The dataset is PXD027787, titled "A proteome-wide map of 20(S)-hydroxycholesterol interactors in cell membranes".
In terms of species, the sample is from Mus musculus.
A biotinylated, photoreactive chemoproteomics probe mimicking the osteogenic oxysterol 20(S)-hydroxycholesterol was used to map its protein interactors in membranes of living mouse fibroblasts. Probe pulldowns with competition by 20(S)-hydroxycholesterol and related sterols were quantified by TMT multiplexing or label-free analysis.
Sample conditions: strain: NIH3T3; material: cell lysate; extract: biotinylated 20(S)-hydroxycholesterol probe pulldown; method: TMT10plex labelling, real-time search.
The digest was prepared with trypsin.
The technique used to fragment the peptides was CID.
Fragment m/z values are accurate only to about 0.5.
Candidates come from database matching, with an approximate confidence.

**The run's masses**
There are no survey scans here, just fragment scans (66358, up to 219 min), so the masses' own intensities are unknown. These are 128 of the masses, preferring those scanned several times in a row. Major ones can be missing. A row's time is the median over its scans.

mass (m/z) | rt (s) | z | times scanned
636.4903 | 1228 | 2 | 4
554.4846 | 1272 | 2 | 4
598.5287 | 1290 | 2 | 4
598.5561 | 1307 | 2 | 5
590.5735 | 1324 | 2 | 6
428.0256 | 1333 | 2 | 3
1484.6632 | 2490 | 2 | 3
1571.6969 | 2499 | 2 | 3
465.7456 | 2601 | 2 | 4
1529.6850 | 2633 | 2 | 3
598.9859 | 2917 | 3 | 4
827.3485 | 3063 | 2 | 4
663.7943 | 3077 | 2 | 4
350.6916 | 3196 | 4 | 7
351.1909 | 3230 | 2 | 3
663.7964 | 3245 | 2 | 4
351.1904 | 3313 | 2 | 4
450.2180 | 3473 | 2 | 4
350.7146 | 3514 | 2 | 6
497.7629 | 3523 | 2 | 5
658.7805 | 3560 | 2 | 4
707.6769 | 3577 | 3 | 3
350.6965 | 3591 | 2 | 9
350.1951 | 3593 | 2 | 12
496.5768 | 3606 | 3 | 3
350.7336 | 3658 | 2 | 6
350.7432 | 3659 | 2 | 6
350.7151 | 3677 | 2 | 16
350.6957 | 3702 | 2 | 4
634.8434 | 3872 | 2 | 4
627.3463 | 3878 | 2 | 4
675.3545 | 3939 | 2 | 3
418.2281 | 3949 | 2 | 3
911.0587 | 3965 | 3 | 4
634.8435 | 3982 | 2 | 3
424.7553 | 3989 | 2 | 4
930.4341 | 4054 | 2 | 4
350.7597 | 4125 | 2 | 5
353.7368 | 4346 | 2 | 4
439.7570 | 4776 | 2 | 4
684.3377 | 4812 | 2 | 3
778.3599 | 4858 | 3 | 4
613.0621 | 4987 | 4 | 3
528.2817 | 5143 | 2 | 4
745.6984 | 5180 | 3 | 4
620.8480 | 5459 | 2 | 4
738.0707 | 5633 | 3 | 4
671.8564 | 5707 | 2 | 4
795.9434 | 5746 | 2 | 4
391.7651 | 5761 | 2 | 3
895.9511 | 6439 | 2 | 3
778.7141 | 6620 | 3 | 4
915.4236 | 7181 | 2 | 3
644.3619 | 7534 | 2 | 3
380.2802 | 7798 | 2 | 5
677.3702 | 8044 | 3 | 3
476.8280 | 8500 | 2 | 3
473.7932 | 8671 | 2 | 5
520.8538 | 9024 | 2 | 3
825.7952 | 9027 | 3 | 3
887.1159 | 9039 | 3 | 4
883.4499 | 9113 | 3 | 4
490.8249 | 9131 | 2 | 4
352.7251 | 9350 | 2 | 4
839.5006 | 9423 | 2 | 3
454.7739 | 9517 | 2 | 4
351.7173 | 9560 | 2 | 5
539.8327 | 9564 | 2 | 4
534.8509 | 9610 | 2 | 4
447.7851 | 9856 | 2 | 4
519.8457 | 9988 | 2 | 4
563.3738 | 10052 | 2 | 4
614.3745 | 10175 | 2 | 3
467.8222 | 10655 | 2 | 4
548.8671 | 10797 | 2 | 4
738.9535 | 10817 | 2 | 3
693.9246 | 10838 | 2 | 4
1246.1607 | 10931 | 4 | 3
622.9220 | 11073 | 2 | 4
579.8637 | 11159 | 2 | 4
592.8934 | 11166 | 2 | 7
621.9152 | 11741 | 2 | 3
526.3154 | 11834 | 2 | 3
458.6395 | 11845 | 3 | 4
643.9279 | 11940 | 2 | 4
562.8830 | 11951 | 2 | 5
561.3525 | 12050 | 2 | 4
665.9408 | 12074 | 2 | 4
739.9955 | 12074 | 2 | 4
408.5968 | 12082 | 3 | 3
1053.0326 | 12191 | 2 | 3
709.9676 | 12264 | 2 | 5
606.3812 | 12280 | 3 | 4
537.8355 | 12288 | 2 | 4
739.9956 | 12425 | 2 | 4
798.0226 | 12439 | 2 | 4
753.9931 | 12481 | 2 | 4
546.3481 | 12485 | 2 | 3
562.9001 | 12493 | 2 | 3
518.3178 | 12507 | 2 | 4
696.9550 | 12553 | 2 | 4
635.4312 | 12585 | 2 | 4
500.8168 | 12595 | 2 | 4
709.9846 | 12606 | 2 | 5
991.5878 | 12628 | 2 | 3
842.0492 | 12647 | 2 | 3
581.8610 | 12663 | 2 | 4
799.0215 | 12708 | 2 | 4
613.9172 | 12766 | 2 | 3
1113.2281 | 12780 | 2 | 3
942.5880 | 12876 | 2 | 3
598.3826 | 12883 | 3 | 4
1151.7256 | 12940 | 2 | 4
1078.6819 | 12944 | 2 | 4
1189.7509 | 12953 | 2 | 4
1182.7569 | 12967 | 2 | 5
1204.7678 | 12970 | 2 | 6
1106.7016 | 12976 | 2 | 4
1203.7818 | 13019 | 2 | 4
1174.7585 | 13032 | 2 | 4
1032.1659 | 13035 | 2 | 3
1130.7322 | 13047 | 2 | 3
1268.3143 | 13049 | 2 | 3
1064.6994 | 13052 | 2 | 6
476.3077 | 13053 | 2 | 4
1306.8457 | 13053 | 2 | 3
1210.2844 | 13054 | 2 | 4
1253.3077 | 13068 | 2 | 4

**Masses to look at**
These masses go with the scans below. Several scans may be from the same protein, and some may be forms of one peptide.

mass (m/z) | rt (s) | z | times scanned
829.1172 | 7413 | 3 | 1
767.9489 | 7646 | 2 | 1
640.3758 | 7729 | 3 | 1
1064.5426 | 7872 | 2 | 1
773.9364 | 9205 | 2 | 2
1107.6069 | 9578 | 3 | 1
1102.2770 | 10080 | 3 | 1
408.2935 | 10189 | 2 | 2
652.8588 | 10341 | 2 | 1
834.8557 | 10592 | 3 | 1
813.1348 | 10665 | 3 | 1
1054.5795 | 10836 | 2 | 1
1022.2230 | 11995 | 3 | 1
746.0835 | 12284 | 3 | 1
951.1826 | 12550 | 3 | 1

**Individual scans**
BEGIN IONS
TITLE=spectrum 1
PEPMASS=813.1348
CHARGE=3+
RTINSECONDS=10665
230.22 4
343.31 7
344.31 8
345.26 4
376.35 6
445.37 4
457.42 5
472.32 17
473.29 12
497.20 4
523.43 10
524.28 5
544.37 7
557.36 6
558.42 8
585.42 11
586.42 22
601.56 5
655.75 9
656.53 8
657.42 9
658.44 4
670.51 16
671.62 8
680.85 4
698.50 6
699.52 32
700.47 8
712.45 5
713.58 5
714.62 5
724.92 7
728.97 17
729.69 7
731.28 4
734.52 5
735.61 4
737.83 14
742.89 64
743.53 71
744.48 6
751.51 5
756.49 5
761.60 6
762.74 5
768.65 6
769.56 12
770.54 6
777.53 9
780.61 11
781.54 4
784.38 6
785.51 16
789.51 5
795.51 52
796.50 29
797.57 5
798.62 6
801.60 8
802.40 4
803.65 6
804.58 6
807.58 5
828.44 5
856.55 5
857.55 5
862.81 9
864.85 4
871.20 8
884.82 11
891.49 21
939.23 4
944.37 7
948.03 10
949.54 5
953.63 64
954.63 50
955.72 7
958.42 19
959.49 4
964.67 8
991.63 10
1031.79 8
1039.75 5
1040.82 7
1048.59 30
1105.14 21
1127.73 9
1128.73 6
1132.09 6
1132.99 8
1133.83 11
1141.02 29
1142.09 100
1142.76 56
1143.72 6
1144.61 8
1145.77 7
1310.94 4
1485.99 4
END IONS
Annotated peaks:
376.35 → y1 +K(+229.16)
523.43 → y2 +F
670.51 → y3 +F
856.55 → y4 +W
953.63 → y5 +P
1310.94 → y6 +K(+229.16)
737.83 → y7++ +Y
862.81 → y9++ +SY
891.49 → y10++ +G
948.03 → y11++ +I
699.52 → y13+++ +NS
343.31 → b1 +(+229.16)-L
457.42 → b2 +N
544.37 → b3 +S
657.42 → b4 +I
714.62 → b5 +G
801.60 → b6 +S
964.67 → b7 +Y
1127.73 → b8 +Y
742.89 → b9++ +K(+229.16)
884.82 → b11++ +PW
958.42 → b12++ +F
1031.79 → b13++ +F
524.28 → y2 isotope
658.44 → b4 isotope
671.62 → y3 isotope
1128.73 → b8 isotope
Top candidate: (+229.16)-LNSIGSYYK(+229.16)PWFFK(+229.16) [confident]

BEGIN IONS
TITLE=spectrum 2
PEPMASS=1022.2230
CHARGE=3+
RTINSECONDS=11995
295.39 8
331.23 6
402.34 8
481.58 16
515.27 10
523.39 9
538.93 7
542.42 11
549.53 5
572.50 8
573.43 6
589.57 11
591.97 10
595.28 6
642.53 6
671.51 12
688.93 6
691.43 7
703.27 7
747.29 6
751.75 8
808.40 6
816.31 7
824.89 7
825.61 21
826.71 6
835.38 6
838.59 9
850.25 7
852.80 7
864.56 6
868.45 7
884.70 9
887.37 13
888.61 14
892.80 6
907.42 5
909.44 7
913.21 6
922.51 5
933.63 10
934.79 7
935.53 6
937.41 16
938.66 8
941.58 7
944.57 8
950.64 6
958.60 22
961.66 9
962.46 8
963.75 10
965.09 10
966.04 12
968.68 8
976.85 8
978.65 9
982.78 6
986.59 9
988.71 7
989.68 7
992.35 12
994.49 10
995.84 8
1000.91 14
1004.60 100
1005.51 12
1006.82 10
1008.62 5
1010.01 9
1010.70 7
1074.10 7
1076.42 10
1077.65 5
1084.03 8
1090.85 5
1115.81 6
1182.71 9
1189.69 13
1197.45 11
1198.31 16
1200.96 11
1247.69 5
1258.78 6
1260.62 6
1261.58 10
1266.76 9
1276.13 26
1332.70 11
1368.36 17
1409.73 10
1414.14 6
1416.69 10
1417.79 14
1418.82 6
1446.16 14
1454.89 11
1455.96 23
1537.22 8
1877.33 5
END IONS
Annotated peaks:
589.57 → y3 +K(+229.16)GR
295.39 → y3++
961.66 → y6 +QED
481.58 → y6++
1076.42 → y7 +D
538.93 → y7++
1189.69 → y8 +I
1260.62 → y9 +A
1276.13 → y21++
1332.70 → y22++ +L
888.61 → y22+++
331.23 → b1 +(+229.16)-T
402.34 → b2 +A
515.27 → b3 +L
671.51 → b5 +GV
1000.91 → b8 +SEL
1200.96 → b10 +TV
938.66 → b16++
1446.16 → b23++
944.57 → y6-NH3
1266.76 → y21-H2O++
1182.71 → b10-H2O
Top candidate: (+229.16)-TALGVSELTVTDLFQAIDQEDK(+229.16)GR [confident]

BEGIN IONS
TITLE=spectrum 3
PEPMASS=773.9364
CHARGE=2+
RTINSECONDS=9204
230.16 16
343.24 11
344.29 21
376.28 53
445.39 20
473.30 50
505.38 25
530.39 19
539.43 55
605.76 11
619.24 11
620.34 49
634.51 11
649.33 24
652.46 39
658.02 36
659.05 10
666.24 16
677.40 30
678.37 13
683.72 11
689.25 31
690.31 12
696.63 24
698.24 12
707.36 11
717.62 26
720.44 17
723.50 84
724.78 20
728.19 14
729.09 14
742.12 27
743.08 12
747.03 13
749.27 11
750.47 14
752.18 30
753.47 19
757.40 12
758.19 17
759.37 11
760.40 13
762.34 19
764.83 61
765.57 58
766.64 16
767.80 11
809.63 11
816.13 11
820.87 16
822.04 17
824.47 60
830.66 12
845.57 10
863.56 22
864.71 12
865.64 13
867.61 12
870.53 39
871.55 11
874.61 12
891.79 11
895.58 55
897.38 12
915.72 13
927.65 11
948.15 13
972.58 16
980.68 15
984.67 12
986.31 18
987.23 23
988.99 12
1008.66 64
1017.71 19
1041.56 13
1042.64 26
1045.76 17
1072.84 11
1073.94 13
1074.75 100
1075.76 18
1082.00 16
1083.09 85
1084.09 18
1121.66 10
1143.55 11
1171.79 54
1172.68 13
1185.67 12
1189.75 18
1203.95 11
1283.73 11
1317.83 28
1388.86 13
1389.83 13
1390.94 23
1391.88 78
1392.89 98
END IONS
Annotated peaks:
376.28 → y1 +K(+229.16)
539.43 → y2 +Y
652.46 → y3 +L
723.50 → y4 +A
870.53 → y5 +F
1017.71 → y6 +F
1074.75 → y7 +G
344.29 → b1 +(+229.16)-N
473.30 → b2 +E
530.39 → b3 +G
677.40 → b4 +F
824.47 → b5 +F
895.58 → b6 +A
1008.66 → b7 +L
1171.79 → b8 +Y
634.51 → y3-H2O
1185.67 → y8-H2O
445.39 → a2
764.83 → precursor-H2O++
678.37 → b4 isotope
871.55 → y5 isotope
1075.76 → y7 isotope
1172.68 → b8 isotope
Top candidate: (+229.16)-NEGFFALYK(+229.16) [confident]

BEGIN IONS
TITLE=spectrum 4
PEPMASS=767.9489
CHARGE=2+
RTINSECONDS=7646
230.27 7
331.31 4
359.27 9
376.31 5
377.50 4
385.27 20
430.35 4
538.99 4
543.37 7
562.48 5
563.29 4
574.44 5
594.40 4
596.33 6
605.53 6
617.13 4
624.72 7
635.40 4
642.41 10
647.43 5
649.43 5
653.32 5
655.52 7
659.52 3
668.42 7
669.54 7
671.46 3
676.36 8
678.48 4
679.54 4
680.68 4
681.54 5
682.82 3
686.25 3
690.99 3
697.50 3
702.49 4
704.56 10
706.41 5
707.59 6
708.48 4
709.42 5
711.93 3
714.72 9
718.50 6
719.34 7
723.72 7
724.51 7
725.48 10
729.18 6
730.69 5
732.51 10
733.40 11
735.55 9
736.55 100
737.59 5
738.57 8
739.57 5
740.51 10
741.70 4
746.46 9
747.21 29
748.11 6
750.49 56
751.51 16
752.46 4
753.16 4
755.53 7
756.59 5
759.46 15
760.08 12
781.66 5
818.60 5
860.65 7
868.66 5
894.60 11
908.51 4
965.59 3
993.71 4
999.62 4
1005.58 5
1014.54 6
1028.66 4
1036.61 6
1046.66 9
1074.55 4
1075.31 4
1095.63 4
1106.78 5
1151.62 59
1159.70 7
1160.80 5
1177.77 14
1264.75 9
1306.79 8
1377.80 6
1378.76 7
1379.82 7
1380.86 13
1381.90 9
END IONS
Annotated peaks: -
Top candidate: unassigned

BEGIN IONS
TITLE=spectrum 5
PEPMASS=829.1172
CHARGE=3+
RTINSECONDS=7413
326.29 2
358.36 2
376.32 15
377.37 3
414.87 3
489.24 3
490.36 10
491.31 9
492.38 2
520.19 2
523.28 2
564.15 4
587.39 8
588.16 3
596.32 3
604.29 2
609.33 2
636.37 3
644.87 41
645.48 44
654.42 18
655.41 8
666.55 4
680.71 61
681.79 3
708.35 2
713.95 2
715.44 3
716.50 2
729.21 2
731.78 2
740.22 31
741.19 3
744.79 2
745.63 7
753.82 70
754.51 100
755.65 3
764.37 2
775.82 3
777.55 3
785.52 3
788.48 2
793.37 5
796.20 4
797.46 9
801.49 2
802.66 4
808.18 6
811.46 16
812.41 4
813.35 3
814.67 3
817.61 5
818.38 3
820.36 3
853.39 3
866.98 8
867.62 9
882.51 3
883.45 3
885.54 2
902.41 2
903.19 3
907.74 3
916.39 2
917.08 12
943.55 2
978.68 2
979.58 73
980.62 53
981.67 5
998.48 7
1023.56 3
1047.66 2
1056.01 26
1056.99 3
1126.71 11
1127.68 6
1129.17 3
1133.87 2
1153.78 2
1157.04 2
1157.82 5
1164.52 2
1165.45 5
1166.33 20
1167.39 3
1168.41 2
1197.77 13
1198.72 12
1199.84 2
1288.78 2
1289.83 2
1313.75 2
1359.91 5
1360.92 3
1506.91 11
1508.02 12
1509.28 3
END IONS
Annotated peaks:
376.32 → y1 +K(+229.16)
491.31 → y2 +D
654.42 → y3 +Y
882.51 → y5 +EV
979.58 → y6 +P
490.36 → y6++
1126.71 → y7 +F
1197.77 → y8 +A
715.44 → b2 +(+229.16)-K(+229.16)Q
414.87 → b3++ +L
1288.78 → b7
644.87 → b7++
1359.91 → b8 +A
680.71 → b8++
1506.91 → b9 +F
753.82 → b9++
802.66 → b10++ +P
866.98 → b11++ +E
1056.01 → b14++ +VYD
867.62 → b4-H2O
587.39 → b1 or b6++
492.38 → y2 isotope
655.41 → y3 isotope
980.62 → y6 isotope
1127.68 → y7 isotope
1198.72 → y8 isotope
1289.83 → b7 isotope
1360.92 → b8 isotope
1508.02 → b9 isotope
Top candidate: (+229.16)-K(+229.16)QLGC(+57.02)QDAFPEVYDK(+229.16) [confident]

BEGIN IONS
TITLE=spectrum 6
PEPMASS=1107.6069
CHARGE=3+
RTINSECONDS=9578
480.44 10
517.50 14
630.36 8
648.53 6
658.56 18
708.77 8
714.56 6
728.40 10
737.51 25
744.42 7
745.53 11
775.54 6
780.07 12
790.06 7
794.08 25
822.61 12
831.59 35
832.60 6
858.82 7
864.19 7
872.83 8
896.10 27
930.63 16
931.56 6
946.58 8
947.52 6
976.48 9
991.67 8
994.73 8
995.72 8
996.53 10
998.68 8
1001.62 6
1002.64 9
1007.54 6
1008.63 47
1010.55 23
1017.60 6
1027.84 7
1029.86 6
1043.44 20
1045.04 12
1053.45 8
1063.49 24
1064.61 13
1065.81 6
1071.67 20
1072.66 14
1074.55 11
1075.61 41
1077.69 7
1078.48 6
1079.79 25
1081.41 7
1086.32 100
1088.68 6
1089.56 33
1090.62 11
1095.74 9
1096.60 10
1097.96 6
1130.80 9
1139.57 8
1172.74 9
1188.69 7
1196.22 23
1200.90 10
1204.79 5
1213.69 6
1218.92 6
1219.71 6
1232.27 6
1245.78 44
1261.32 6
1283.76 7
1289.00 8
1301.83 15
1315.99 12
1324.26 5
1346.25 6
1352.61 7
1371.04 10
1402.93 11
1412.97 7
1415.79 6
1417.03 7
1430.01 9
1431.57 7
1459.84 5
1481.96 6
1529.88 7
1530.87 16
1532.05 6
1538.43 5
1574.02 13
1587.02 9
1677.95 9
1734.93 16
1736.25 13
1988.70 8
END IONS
Annotated peaks:
517.50 → y5
630.36 → y6 +L
744.42 → y7 +N
831.59 → y8 +S
930.63 → y9 +V
1043.44 → y10 +L
1172.74 → y11 +E
1301.83 → y12 +E
1430.01 → y13 +Q
1530.87 → y14 +T
1677.95 → y15 +M(+15.99)
1734.93 → y16 +G
1232.27 → y23++
745.53 → b3 +(+229.16)-K(+229.16)GT
480.44 → b5++ +IT
1200.90 → b7 +IQ
1315.99 → b8 +D
658.56 → b8++
1417.03 → b9 +T
737.51 → b10++ +G
1587.02 → b11 +I
794.08 → b11++
822.61 → b12++ +G
896.10 → b13++ +M(+15.99)
946.58 → b14++ +T
1010.55 → b15++ +Q
1139.57 → b17++ +EE
1196.22 → b18++ +L
1245.78 → b19++ +V
1346.25 → b21++ +SN
1402.93 → b22++ +L
1431.57 → b23++ +G
1481.96 → b24++ +T
1538.43 → b25++ +I
1574.02 → b26++ +A
1283.76 → y12-H2O
994.73 → y19-H2O++
1130.80 → b17-H2O++
832.60 → y8 isotope
931.56 → y9 isotope
1532.05 → y14 isotope
Top candidate: (+229.16)-K(+229.16)GTITIQDTGIGM(+15.99)TQEELVSNLGTIAR [confident]

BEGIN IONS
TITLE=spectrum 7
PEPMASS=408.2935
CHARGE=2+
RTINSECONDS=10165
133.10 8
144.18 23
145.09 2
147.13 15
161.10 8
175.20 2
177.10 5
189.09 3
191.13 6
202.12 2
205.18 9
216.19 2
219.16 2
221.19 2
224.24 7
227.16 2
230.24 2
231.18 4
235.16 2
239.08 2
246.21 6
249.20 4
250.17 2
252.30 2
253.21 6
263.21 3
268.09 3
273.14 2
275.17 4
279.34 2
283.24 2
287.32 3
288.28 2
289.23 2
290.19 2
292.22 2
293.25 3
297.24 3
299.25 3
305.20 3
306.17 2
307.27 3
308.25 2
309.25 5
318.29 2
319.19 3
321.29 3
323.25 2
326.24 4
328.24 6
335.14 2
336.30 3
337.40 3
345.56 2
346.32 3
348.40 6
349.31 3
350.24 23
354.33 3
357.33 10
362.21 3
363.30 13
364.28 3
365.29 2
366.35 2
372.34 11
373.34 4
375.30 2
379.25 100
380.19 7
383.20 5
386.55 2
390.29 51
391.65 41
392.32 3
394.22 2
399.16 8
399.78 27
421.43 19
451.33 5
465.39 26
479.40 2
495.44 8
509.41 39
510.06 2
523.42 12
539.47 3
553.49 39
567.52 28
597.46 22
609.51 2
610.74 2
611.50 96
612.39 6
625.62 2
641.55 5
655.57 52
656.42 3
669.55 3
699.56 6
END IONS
Annotated peaks: -
Top candidate: no confident match

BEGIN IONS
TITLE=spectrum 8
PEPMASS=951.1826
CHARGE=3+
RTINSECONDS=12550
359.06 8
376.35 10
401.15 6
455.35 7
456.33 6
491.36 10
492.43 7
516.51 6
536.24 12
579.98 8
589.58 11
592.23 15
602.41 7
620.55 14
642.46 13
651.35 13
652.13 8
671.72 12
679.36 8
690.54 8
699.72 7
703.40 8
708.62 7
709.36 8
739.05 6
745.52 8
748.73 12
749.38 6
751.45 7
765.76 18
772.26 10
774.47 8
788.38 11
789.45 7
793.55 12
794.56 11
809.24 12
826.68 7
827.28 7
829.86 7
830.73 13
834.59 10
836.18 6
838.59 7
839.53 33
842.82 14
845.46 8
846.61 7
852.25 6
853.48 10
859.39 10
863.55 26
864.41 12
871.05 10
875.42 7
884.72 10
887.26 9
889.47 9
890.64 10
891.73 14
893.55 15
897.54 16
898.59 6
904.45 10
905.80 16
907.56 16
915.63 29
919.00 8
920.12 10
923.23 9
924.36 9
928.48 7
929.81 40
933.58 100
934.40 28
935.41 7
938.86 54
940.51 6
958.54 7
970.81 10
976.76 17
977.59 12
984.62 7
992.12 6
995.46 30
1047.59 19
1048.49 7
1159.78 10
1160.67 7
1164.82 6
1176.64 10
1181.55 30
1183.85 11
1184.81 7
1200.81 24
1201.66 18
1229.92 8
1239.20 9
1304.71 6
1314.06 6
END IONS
Compared with scan 2, this peptide measures about 213.12 Da lighter. Shared peaks include that scan's b5, b10 and b16++. Shifted by that mass: scan 2's y3 to 376.35 (y1 here), y7 to 863.55 (y5 here), y8 to 976.76 (y6 here).
Annotated peaks:
376.35 → y1 +K(+229.16)
491.36 → y2 +D
620.55 → y3 +E
863.55 → y5 +DQ
976.76 → y6 +I
826.68 → y12++
671.72 → b5
1200.81 → b10
765.76 → b13++ +TDL
938.86 → b16++ +FQA
995.46 → b17++ +I
1181.55 → b20++ +DQE
602.41 → y3-H2O
845.46 → y5-H2O
958.54 → y6-H2O
1304.71 → y9-H2O
929.81 → b16-H2O++
1047.59 → y7 or y16++
864.41 → y5 isotope
977.59 → y6 isotope
1201.66 → b10 isotope
Top candidate: (+229.16)-TALGVSELTVTDLFQAIDQEDK(+229.16) [probable]

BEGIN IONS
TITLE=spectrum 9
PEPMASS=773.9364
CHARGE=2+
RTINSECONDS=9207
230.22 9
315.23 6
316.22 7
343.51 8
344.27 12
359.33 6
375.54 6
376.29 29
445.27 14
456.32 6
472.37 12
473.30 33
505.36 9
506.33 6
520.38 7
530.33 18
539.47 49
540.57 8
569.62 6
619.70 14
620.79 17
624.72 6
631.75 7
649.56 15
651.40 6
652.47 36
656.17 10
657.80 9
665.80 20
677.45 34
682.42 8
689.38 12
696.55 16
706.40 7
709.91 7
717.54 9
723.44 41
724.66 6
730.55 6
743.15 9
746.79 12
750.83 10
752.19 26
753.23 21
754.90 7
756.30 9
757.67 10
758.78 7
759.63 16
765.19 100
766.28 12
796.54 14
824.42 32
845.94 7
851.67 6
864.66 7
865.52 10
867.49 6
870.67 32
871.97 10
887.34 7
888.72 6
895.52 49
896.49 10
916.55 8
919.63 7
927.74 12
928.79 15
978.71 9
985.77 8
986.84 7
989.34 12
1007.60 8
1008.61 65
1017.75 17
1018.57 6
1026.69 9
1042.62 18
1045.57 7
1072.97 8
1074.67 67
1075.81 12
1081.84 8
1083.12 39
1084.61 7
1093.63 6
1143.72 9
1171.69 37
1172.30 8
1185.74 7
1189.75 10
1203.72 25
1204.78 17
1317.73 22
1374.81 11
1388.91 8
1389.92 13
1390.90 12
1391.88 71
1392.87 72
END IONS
The same precursor as scan 3 and at about the same time. Shared peaks include scan 3's b8, y1, y2, y3, y4, y5, y6 and y7.
Annotated peaks:
376.29 → y1 +K(+229.16)
539.47 → y2 +Y
652.47 → y3 +L
723.44 → y4 +A
870.67 → y5 +F
1017.75 → y6 +F
1074.67 → y7 +G
1203.72 → y8 +E
344.27 → b1 +(+229.16)-N
473.30 → b2 +E
530.33 → b3 +G
677.45 → b4 +F
824.42 → b5 +F
895.52 → b6 +A
1008.61 → b7 +L
1171.69 → b8 +Y
359.33 → y1-NH3
706.40 → y4-NH3
1185.74 → y8-H2O
456.32 → b2-NH3
316.22 → a1
445.27 → a2
867.49 → a6
765.19 → precursor-H2O++
540.57 → y2 isotope
896.49 → b6 isotope
1018.57 → y6 isotope
1075.81 → y7 isotope
1204.78 → y8 isotope
Top candidate: (+229.16)-NEGFFALYK(+229.16) [confident]

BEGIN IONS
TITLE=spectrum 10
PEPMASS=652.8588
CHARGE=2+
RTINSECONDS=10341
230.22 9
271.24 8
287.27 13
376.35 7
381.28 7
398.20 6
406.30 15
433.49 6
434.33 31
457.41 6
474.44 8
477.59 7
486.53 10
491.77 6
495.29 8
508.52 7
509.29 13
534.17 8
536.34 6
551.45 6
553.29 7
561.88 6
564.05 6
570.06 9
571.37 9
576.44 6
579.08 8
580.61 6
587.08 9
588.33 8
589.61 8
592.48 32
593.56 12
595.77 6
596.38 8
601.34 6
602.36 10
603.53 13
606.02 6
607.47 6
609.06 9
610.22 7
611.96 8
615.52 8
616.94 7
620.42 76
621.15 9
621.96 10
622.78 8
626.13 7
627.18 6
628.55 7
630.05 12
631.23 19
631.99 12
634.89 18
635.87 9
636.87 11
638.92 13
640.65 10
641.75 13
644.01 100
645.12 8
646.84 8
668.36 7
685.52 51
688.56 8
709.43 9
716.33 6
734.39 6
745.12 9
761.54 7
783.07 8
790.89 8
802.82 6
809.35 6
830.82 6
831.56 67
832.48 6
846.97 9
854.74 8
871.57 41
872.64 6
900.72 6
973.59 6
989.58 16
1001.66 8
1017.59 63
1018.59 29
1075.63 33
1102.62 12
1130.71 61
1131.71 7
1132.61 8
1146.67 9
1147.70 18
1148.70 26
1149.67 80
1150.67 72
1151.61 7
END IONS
Annotated peaks:
474.44 → y3 +WLR
588.33 → y4 +N
685.52 → y5 +P
871.57 → y6 +W
1018.59 → y7 +F
287.27 → b1 +(+229.16)-G
434.33 → b2 +F
620.42 → b3 +W
831.56 → b5 +PN
1017.59 → b6 +W
1130.71 → b7 +L
271.24 → y2-NH3
457.41 → y3-NH3
571.37 → y4-NH3
668.36 → y5-NH3
1001.66 → y7-NH3
602.36 → b3-H2O
406.30 → a2
592.48 → a3
989.58 → a6
644.01 → precursor-H2O++
832.48 → b5 isotope
872.64 → y6 isotope
1131.71 → b7 isotope
Top candidate: (+229.16)-GFWPNWLR [confident]

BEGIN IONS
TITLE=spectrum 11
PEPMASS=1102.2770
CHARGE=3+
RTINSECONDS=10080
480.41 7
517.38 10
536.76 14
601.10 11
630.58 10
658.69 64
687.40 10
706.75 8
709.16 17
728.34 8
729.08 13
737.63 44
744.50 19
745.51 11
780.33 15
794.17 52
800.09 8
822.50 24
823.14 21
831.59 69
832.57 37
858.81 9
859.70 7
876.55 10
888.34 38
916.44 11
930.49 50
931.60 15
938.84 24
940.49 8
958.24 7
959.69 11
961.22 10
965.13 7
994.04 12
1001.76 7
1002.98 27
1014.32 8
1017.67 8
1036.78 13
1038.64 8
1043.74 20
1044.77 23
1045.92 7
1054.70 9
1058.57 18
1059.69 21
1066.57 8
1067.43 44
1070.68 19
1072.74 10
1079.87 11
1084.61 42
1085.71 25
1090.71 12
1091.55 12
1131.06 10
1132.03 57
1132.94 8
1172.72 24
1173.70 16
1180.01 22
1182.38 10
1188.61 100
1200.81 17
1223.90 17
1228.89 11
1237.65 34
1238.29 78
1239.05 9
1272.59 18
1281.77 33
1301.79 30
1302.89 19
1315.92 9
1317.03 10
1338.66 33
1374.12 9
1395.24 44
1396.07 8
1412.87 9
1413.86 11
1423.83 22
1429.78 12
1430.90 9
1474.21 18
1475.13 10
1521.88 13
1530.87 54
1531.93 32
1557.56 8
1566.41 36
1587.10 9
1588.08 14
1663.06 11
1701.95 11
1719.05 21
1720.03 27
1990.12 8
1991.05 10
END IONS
Relative to scan 6, this peptide measures about 15.99 Da lighter. Recurring here: scan 6's y6, y7, y9, y10, y11, y12, y13 and y14. Shifted by that mass, divided by the ion's charge: that scan's b13++ to 888.34, b14++ to 938.84, b17++ to 1132.03, b18++ to 1188.61, b19++ to 1237.65.
Annotated peaks:
517.38 → y5
630.58 → y6 +L
744.50 → y7 +N
930.49 → y9 +VS
1043.74 → y10 +L
1172.72 → y11 +E
1301.79 → y12 +E
1429.78 → y13 +Q
1530.87 → y14 +T
1719.05 → y16 +GM
916.44 → y17++ +I
1990.12 → y19 +TG
959.69 → b5
480.41 → b5++
1072.74 → b6 +I
1200.81 → b7 +Q
601.10 → b7++
1315.92 → b8 +D
658.69 → b8++
709.16 → b9++ +T
737.63 → b10++ +G
1587.10 → b11 +I
794.17 → b11++
888.34 → b13++ +GM
938.84 → b14++ +T
1067.43 → b16++ +QE
1132.03 → b17++ +E
1188.61 → b18++ +L
1237.65 → b19++ +V
1338.66 → b21++ +SN
1395.24 → b22++ +L
1054.70 → b6-H2O
1228.89 → b19-H2O++
822.50 → b12++ or y15-H2O++
831.59 → y8 or y15++
1044.77 → a6 or y20-NH3++
931.60 → y9 isotope
1302.89 → y12 isotope
1430.90 → y13 isotope
1531.93 → y14 isotope
1720.03 → y16 isotope
1991.05 → y19 isotope
Top candidate: (+229.16)-K(+229.16)GTITIQDTGIGMTQEELVSNLGTIAR [confident]

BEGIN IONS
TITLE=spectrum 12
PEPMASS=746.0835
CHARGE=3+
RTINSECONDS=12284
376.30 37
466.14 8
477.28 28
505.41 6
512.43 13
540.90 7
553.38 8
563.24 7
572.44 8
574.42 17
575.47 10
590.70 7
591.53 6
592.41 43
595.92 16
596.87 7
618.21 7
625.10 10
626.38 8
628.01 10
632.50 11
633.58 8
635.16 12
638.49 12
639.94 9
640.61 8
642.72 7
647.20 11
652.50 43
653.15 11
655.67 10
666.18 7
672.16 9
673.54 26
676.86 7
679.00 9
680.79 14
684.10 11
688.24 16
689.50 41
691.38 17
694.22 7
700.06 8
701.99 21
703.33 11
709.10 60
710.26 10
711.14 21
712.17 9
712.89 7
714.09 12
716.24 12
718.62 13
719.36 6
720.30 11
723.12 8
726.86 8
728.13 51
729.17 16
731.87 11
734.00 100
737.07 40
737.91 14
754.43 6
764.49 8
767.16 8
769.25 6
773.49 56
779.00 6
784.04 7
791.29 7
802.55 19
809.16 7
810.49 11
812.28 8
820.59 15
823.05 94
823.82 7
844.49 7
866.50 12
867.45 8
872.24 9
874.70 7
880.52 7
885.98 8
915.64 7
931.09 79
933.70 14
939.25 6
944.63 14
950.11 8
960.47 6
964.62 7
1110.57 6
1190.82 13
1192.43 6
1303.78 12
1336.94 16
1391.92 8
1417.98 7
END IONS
Annotated peaks:
376.30 → y1 +K(+229.16)
477.28 → y2 +T
592.41 → y3 +D
691.38 → y4 +V
820.59 → y5 +E
933.70 → y6 +L
647.20 → y9++ +MDI
703.33 → y10++ +L
944.63 → b6
1190.82 → b8 +MD
595.92 → b8++
1303.78 → b9 +I
652.50 → b9++
709.10 → b10++ +L
773.49 → b11++ +E
823.05 → b12++ +V
880.52 → b13++ +D
931.09 → b14++ +T
574.42 → y3-H2O
802.55 → y5-H2O
915.64 → y6-H2O
700.06 → b10-H2O++
Top candidate: (+229.16)-NIM(+15.99)INLMDILEVDTK(+229.16) [probable]

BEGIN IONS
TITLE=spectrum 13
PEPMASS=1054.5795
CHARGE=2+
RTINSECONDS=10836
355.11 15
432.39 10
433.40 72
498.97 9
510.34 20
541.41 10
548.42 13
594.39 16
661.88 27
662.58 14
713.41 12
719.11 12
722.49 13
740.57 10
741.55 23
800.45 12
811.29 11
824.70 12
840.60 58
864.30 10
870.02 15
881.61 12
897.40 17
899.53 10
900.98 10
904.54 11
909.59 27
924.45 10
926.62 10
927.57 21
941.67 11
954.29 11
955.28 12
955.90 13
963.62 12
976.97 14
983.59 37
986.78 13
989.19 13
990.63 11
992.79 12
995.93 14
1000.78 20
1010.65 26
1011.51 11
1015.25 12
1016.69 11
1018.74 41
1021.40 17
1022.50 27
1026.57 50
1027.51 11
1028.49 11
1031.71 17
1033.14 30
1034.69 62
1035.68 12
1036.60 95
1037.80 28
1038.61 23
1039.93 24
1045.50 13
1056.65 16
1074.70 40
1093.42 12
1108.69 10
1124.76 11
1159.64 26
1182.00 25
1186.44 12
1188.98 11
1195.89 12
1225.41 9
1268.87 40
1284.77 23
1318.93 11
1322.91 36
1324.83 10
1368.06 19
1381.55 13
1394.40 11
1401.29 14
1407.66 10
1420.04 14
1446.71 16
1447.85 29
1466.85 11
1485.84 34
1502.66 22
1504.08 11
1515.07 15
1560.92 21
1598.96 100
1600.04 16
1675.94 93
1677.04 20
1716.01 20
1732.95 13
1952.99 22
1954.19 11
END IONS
Annotated peaks:
433.40 → y2 +GK(+229.16)
548.42 → y3 +N(+0.98)
824.70 → y5 +YL
1034.69 → y7 +PL
1268.87 → y9 +SF
1368.06 → y10 +V
1515.07 → y11 +F
1716.01 → y13 +SN
594.39 → b3 +(+229.16)-YSN
741.55 → b4 +F
840.60 → b5 +V
927.57 → b6 +S
1074.70 → b7 +F
1284.77 → b9 +PL
1447.85 → b10 +Y
1560.92 → b11 +L
1675.94 → b12 +N(+0.98)
1732.95 → b13 +G
909.59 → b6-H2O
1056.65 → b7-H2O
899.53 → a6
1035.68 → y7 isotope
1677.04 → b12 isotope
Top candidate: (+229.16)-YSNFVSFPLYLN(+0.98)GK(+229.16) [confident]

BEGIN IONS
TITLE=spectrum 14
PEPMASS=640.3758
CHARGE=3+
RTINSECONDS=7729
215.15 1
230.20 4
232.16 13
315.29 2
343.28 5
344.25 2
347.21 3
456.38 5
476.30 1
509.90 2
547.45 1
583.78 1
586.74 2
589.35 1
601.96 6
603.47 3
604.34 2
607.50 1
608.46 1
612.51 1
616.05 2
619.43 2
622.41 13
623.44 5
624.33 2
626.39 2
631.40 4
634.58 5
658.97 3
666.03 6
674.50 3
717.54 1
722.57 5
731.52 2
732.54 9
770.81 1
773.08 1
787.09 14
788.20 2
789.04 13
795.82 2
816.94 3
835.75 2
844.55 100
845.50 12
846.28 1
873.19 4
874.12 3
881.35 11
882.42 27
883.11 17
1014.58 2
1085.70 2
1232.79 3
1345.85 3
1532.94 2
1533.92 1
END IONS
Annotated peaks:
789.04 → y12++
343.28 → b1 +(+229.16)-L
634.58 → precursor-H2O+++
Top candidate: (+229.16)-LEESTDNILSIVK(+229.16) [possible]; (+229.16)-K(+229.16)GEAERGGAGGGGK(+229.16) isolated at M+1 [unlikely]
The fragments do not clearly separate these candidates.

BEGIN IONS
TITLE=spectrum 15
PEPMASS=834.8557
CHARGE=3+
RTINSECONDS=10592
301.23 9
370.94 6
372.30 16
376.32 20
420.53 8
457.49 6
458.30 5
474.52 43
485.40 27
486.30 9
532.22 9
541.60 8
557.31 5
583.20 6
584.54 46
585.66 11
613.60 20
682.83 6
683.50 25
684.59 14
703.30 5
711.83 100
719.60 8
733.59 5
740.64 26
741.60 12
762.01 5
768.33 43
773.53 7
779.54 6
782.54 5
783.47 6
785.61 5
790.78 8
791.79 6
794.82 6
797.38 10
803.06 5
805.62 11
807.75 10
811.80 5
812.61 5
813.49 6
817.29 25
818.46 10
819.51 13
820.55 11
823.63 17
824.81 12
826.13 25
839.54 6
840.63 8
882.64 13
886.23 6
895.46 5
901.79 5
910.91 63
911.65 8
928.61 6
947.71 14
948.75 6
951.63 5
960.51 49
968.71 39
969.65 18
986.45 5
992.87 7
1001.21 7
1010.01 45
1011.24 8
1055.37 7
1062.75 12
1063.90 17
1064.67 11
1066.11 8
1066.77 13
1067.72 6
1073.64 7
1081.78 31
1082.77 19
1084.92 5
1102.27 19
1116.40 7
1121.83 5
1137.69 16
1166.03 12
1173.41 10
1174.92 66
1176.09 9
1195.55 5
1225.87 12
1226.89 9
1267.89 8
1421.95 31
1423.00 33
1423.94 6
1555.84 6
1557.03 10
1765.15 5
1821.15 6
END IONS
Annotated peaks:
376.32 → y1 +K(+229.16)
733.59 → y2 +K(+229.16)
947.71 → y4 +IT
474.52 → y4++
1062.75 → y5 +D
1225.87 → y6 +Y
613.60 → y6++
1421.95 → y8 +PV
711.83 → y8++
768.33 → y9++ +L
910.91 → y12++ +GVE
960.51 → y13++ +V
1010.01 → y14++ +V
301.23 → b1 +(+229.16)-A
372.30 → b2 +A
485.40 → b3 +I
584.54 → b4 +V
683.50 → b5 +V
740.64 → b6 +G
839.54 → b7 +V
968.71 → b8 +E
1081.78 → b9 +L
541.60 → b9++
1555.84 → b13
823.63 → y10-H2O++
901.79 → y12-H2O++
826.13 → b14-H2O++
1055.37 → b16-H2O++
457.49 → a3
486.30 → b3 isotope
585.66 → b4 isotope
684.59 → b5 isotope
741.60 → b6 isotope
948.75 → y4 isotope
969.65 → b8 isotope
1082.77 → b9 isotope
1226.89 → y6 isotope
Top candidate: (+229.16)-AAIVVGVELPVYDITK(+229.16)K(+229.16) [confident]

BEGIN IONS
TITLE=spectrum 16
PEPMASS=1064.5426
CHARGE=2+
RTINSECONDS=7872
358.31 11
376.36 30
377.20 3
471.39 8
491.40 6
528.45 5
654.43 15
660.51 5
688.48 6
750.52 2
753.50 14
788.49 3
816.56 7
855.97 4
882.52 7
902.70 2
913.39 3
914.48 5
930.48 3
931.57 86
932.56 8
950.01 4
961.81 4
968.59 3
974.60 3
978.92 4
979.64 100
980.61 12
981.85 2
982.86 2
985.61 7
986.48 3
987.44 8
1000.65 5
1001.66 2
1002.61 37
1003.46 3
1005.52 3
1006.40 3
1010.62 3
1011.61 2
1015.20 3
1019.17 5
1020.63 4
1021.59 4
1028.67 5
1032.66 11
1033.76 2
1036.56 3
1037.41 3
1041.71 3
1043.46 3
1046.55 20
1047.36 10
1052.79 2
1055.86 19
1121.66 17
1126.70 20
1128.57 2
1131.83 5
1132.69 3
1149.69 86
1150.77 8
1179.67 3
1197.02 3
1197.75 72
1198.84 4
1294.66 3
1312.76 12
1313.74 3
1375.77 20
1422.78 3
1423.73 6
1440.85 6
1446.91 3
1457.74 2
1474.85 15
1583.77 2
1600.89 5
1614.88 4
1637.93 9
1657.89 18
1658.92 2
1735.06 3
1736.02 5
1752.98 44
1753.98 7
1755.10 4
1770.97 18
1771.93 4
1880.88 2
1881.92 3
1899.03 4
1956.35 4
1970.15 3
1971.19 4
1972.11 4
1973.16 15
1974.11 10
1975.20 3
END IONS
Relative to scan 5, the neutral mass is about 357.26 Da lighter. Recurring here: scan 5's y1, y2, y3, y5, y6, y7 and y8. Shifted by that mass: that scan's b2 to 358.31 (b1 here), b7 to 931.57 (b6 here), b8 to 1002.61 (b7 here), b9 to 1149.69 (b8 here).
Annotated peaks:
376.36 → y1 +K(+229.16)
491.40 → y2 +D
654.43 → y3 +Y
753.50 → y4 +V
882.52 → y5 +E
979.64 → y6 +P
1126.70 → y7 +F
1197.75 → y8 +A
1312.76 → y9 +D
1440.85 → y10 +Q
1600.89 → y11 +C(+57.02)
1657.89 → y12 +G
1770.97 → y13 +L
358.31 → b1 +(+229.16)-Q
471.39 → b2 +L
528.45 → b3 +G
688.48 → b4 +C(+57.02)
816.56 → b5 +Q
931.57 → b6 +D
1002.61 → b7 +A
1149.69 → b8 +F
1375.77 → b10 +PE
1474.85 → b11 +V
1637.93 → b12 +Y
1752.98 → b13 +D
1179.67 → y8-H2O
1422.78 → y10-H2O
1423.73 → y10-NH3
1583.77 → y11-NH3
914.48 → b6-NH3
985.61 → b7-NH3
1457.74 → b11-NH3
660.51 → a4
788.49 → a5
974.60 → a7
1121.66 → a8
1055.86 → precursor-H2O++
377.20 → y1 isotope
932.56 → b6 isotope
980.61 → y6 isotope
986.48 → b7-NH3 isotope
1003.46 → b7 isotope
1150.77 → b8 isotope
1198.84 → y8 isotope
1313.74 → y9 isotope
1658.92 → y12 isotope
1771.93 → y13 isotope
Top candidate: (+229.16)-QLGC(+57.02)QDAFPEVYDK(+229.16) [confident]

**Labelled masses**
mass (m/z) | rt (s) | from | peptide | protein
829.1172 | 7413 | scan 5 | (+229.16)-K(+229.16)QLGC(+57.02)QDAFPEVYDK(+229.16) | Dhcr24
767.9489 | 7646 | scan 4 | no label | -
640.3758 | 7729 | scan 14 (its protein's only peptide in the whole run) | (+229.16)-LEESTDNILSIVK(+229.16) (uncertain) | Rfxap, if the peptide is right (rests on one peptide)
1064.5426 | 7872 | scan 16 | (+229.16)-QLGC(+57.02)QDAFPEVYDK(+229.16) | Dhcr24
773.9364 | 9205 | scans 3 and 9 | (+229.16)-NEGFFALYK(+229.16) | Slc25a30
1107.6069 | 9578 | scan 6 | (+229.16)-K(+229.16)GTITIQDTGIGM(+15.99)TQEELVSNLGTIAR | Trap1
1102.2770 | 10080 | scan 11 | (+229.16)-K(+229.16)GTITIQDTGIGMTQEELVSNLGTIAR | Trap1
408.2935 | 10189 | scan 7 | no label | -
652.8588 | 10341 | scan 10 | (+229.16)-GFWPNWLR | Slc25a30 (or a close relative)
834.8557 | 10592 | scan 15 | (+229.16)-AAIVVGVELPVYDITK(+229.16)K(+229.16) | Slc25a30 (or a close relative)
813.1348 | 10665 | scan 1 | (+229.16)-LNSIGSYYK(+229.16)PWFFK(+229.16) | Dhcr24
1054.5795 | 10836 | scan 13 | (+229.16)-YSNFVSFPLYLN(+0.98)GK(+229.16) | Trap1
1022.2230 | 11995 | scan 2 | (+229.16)-TALGVSELTVTDLFQAIDQEDK(+229.16)GR | Lpcat1
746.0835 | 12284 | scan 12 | (+229.16)-NIM(+15.99)INLMDILEVDTK(+229.16) | Dhcr24
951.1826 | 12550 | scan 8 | (+229.16)-TALGVSELTVTDLFQAIDQEDK(+229.16) | Lpcat1

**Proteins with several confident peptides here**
- Scans 1, 5, 12 and 16: 4 peptides of Delta(24)-sterol reductase (Dhcr24, Q8VCH6). These scans cover residues 113-127, 293-306 and 495-509 of its 516 residues.
- Scans 2 and 8: 2 peptides of Lysophosphatidylcholine acyltransferase 1 (Lpcat1, Q3TFD2). These scans cover residues 447-470 of its 534 residues.
- Scans 3, 9, 10 and 15: 3 peptides of Kidney mitochondrial carrier protein 1 (Slc25a30, Q9CR58). These scans cover residues 172-188 and 255-271 of its 291 residues. 2 of the peptides could also come from a close relative.
- Scans 6, 11 and 13: 2 peptides of Heat shock protein 75 kDa, mitochondrial (Trap1, Q9CQN1). These scans cover residues 153-179 and 279-292 of its 706 residues.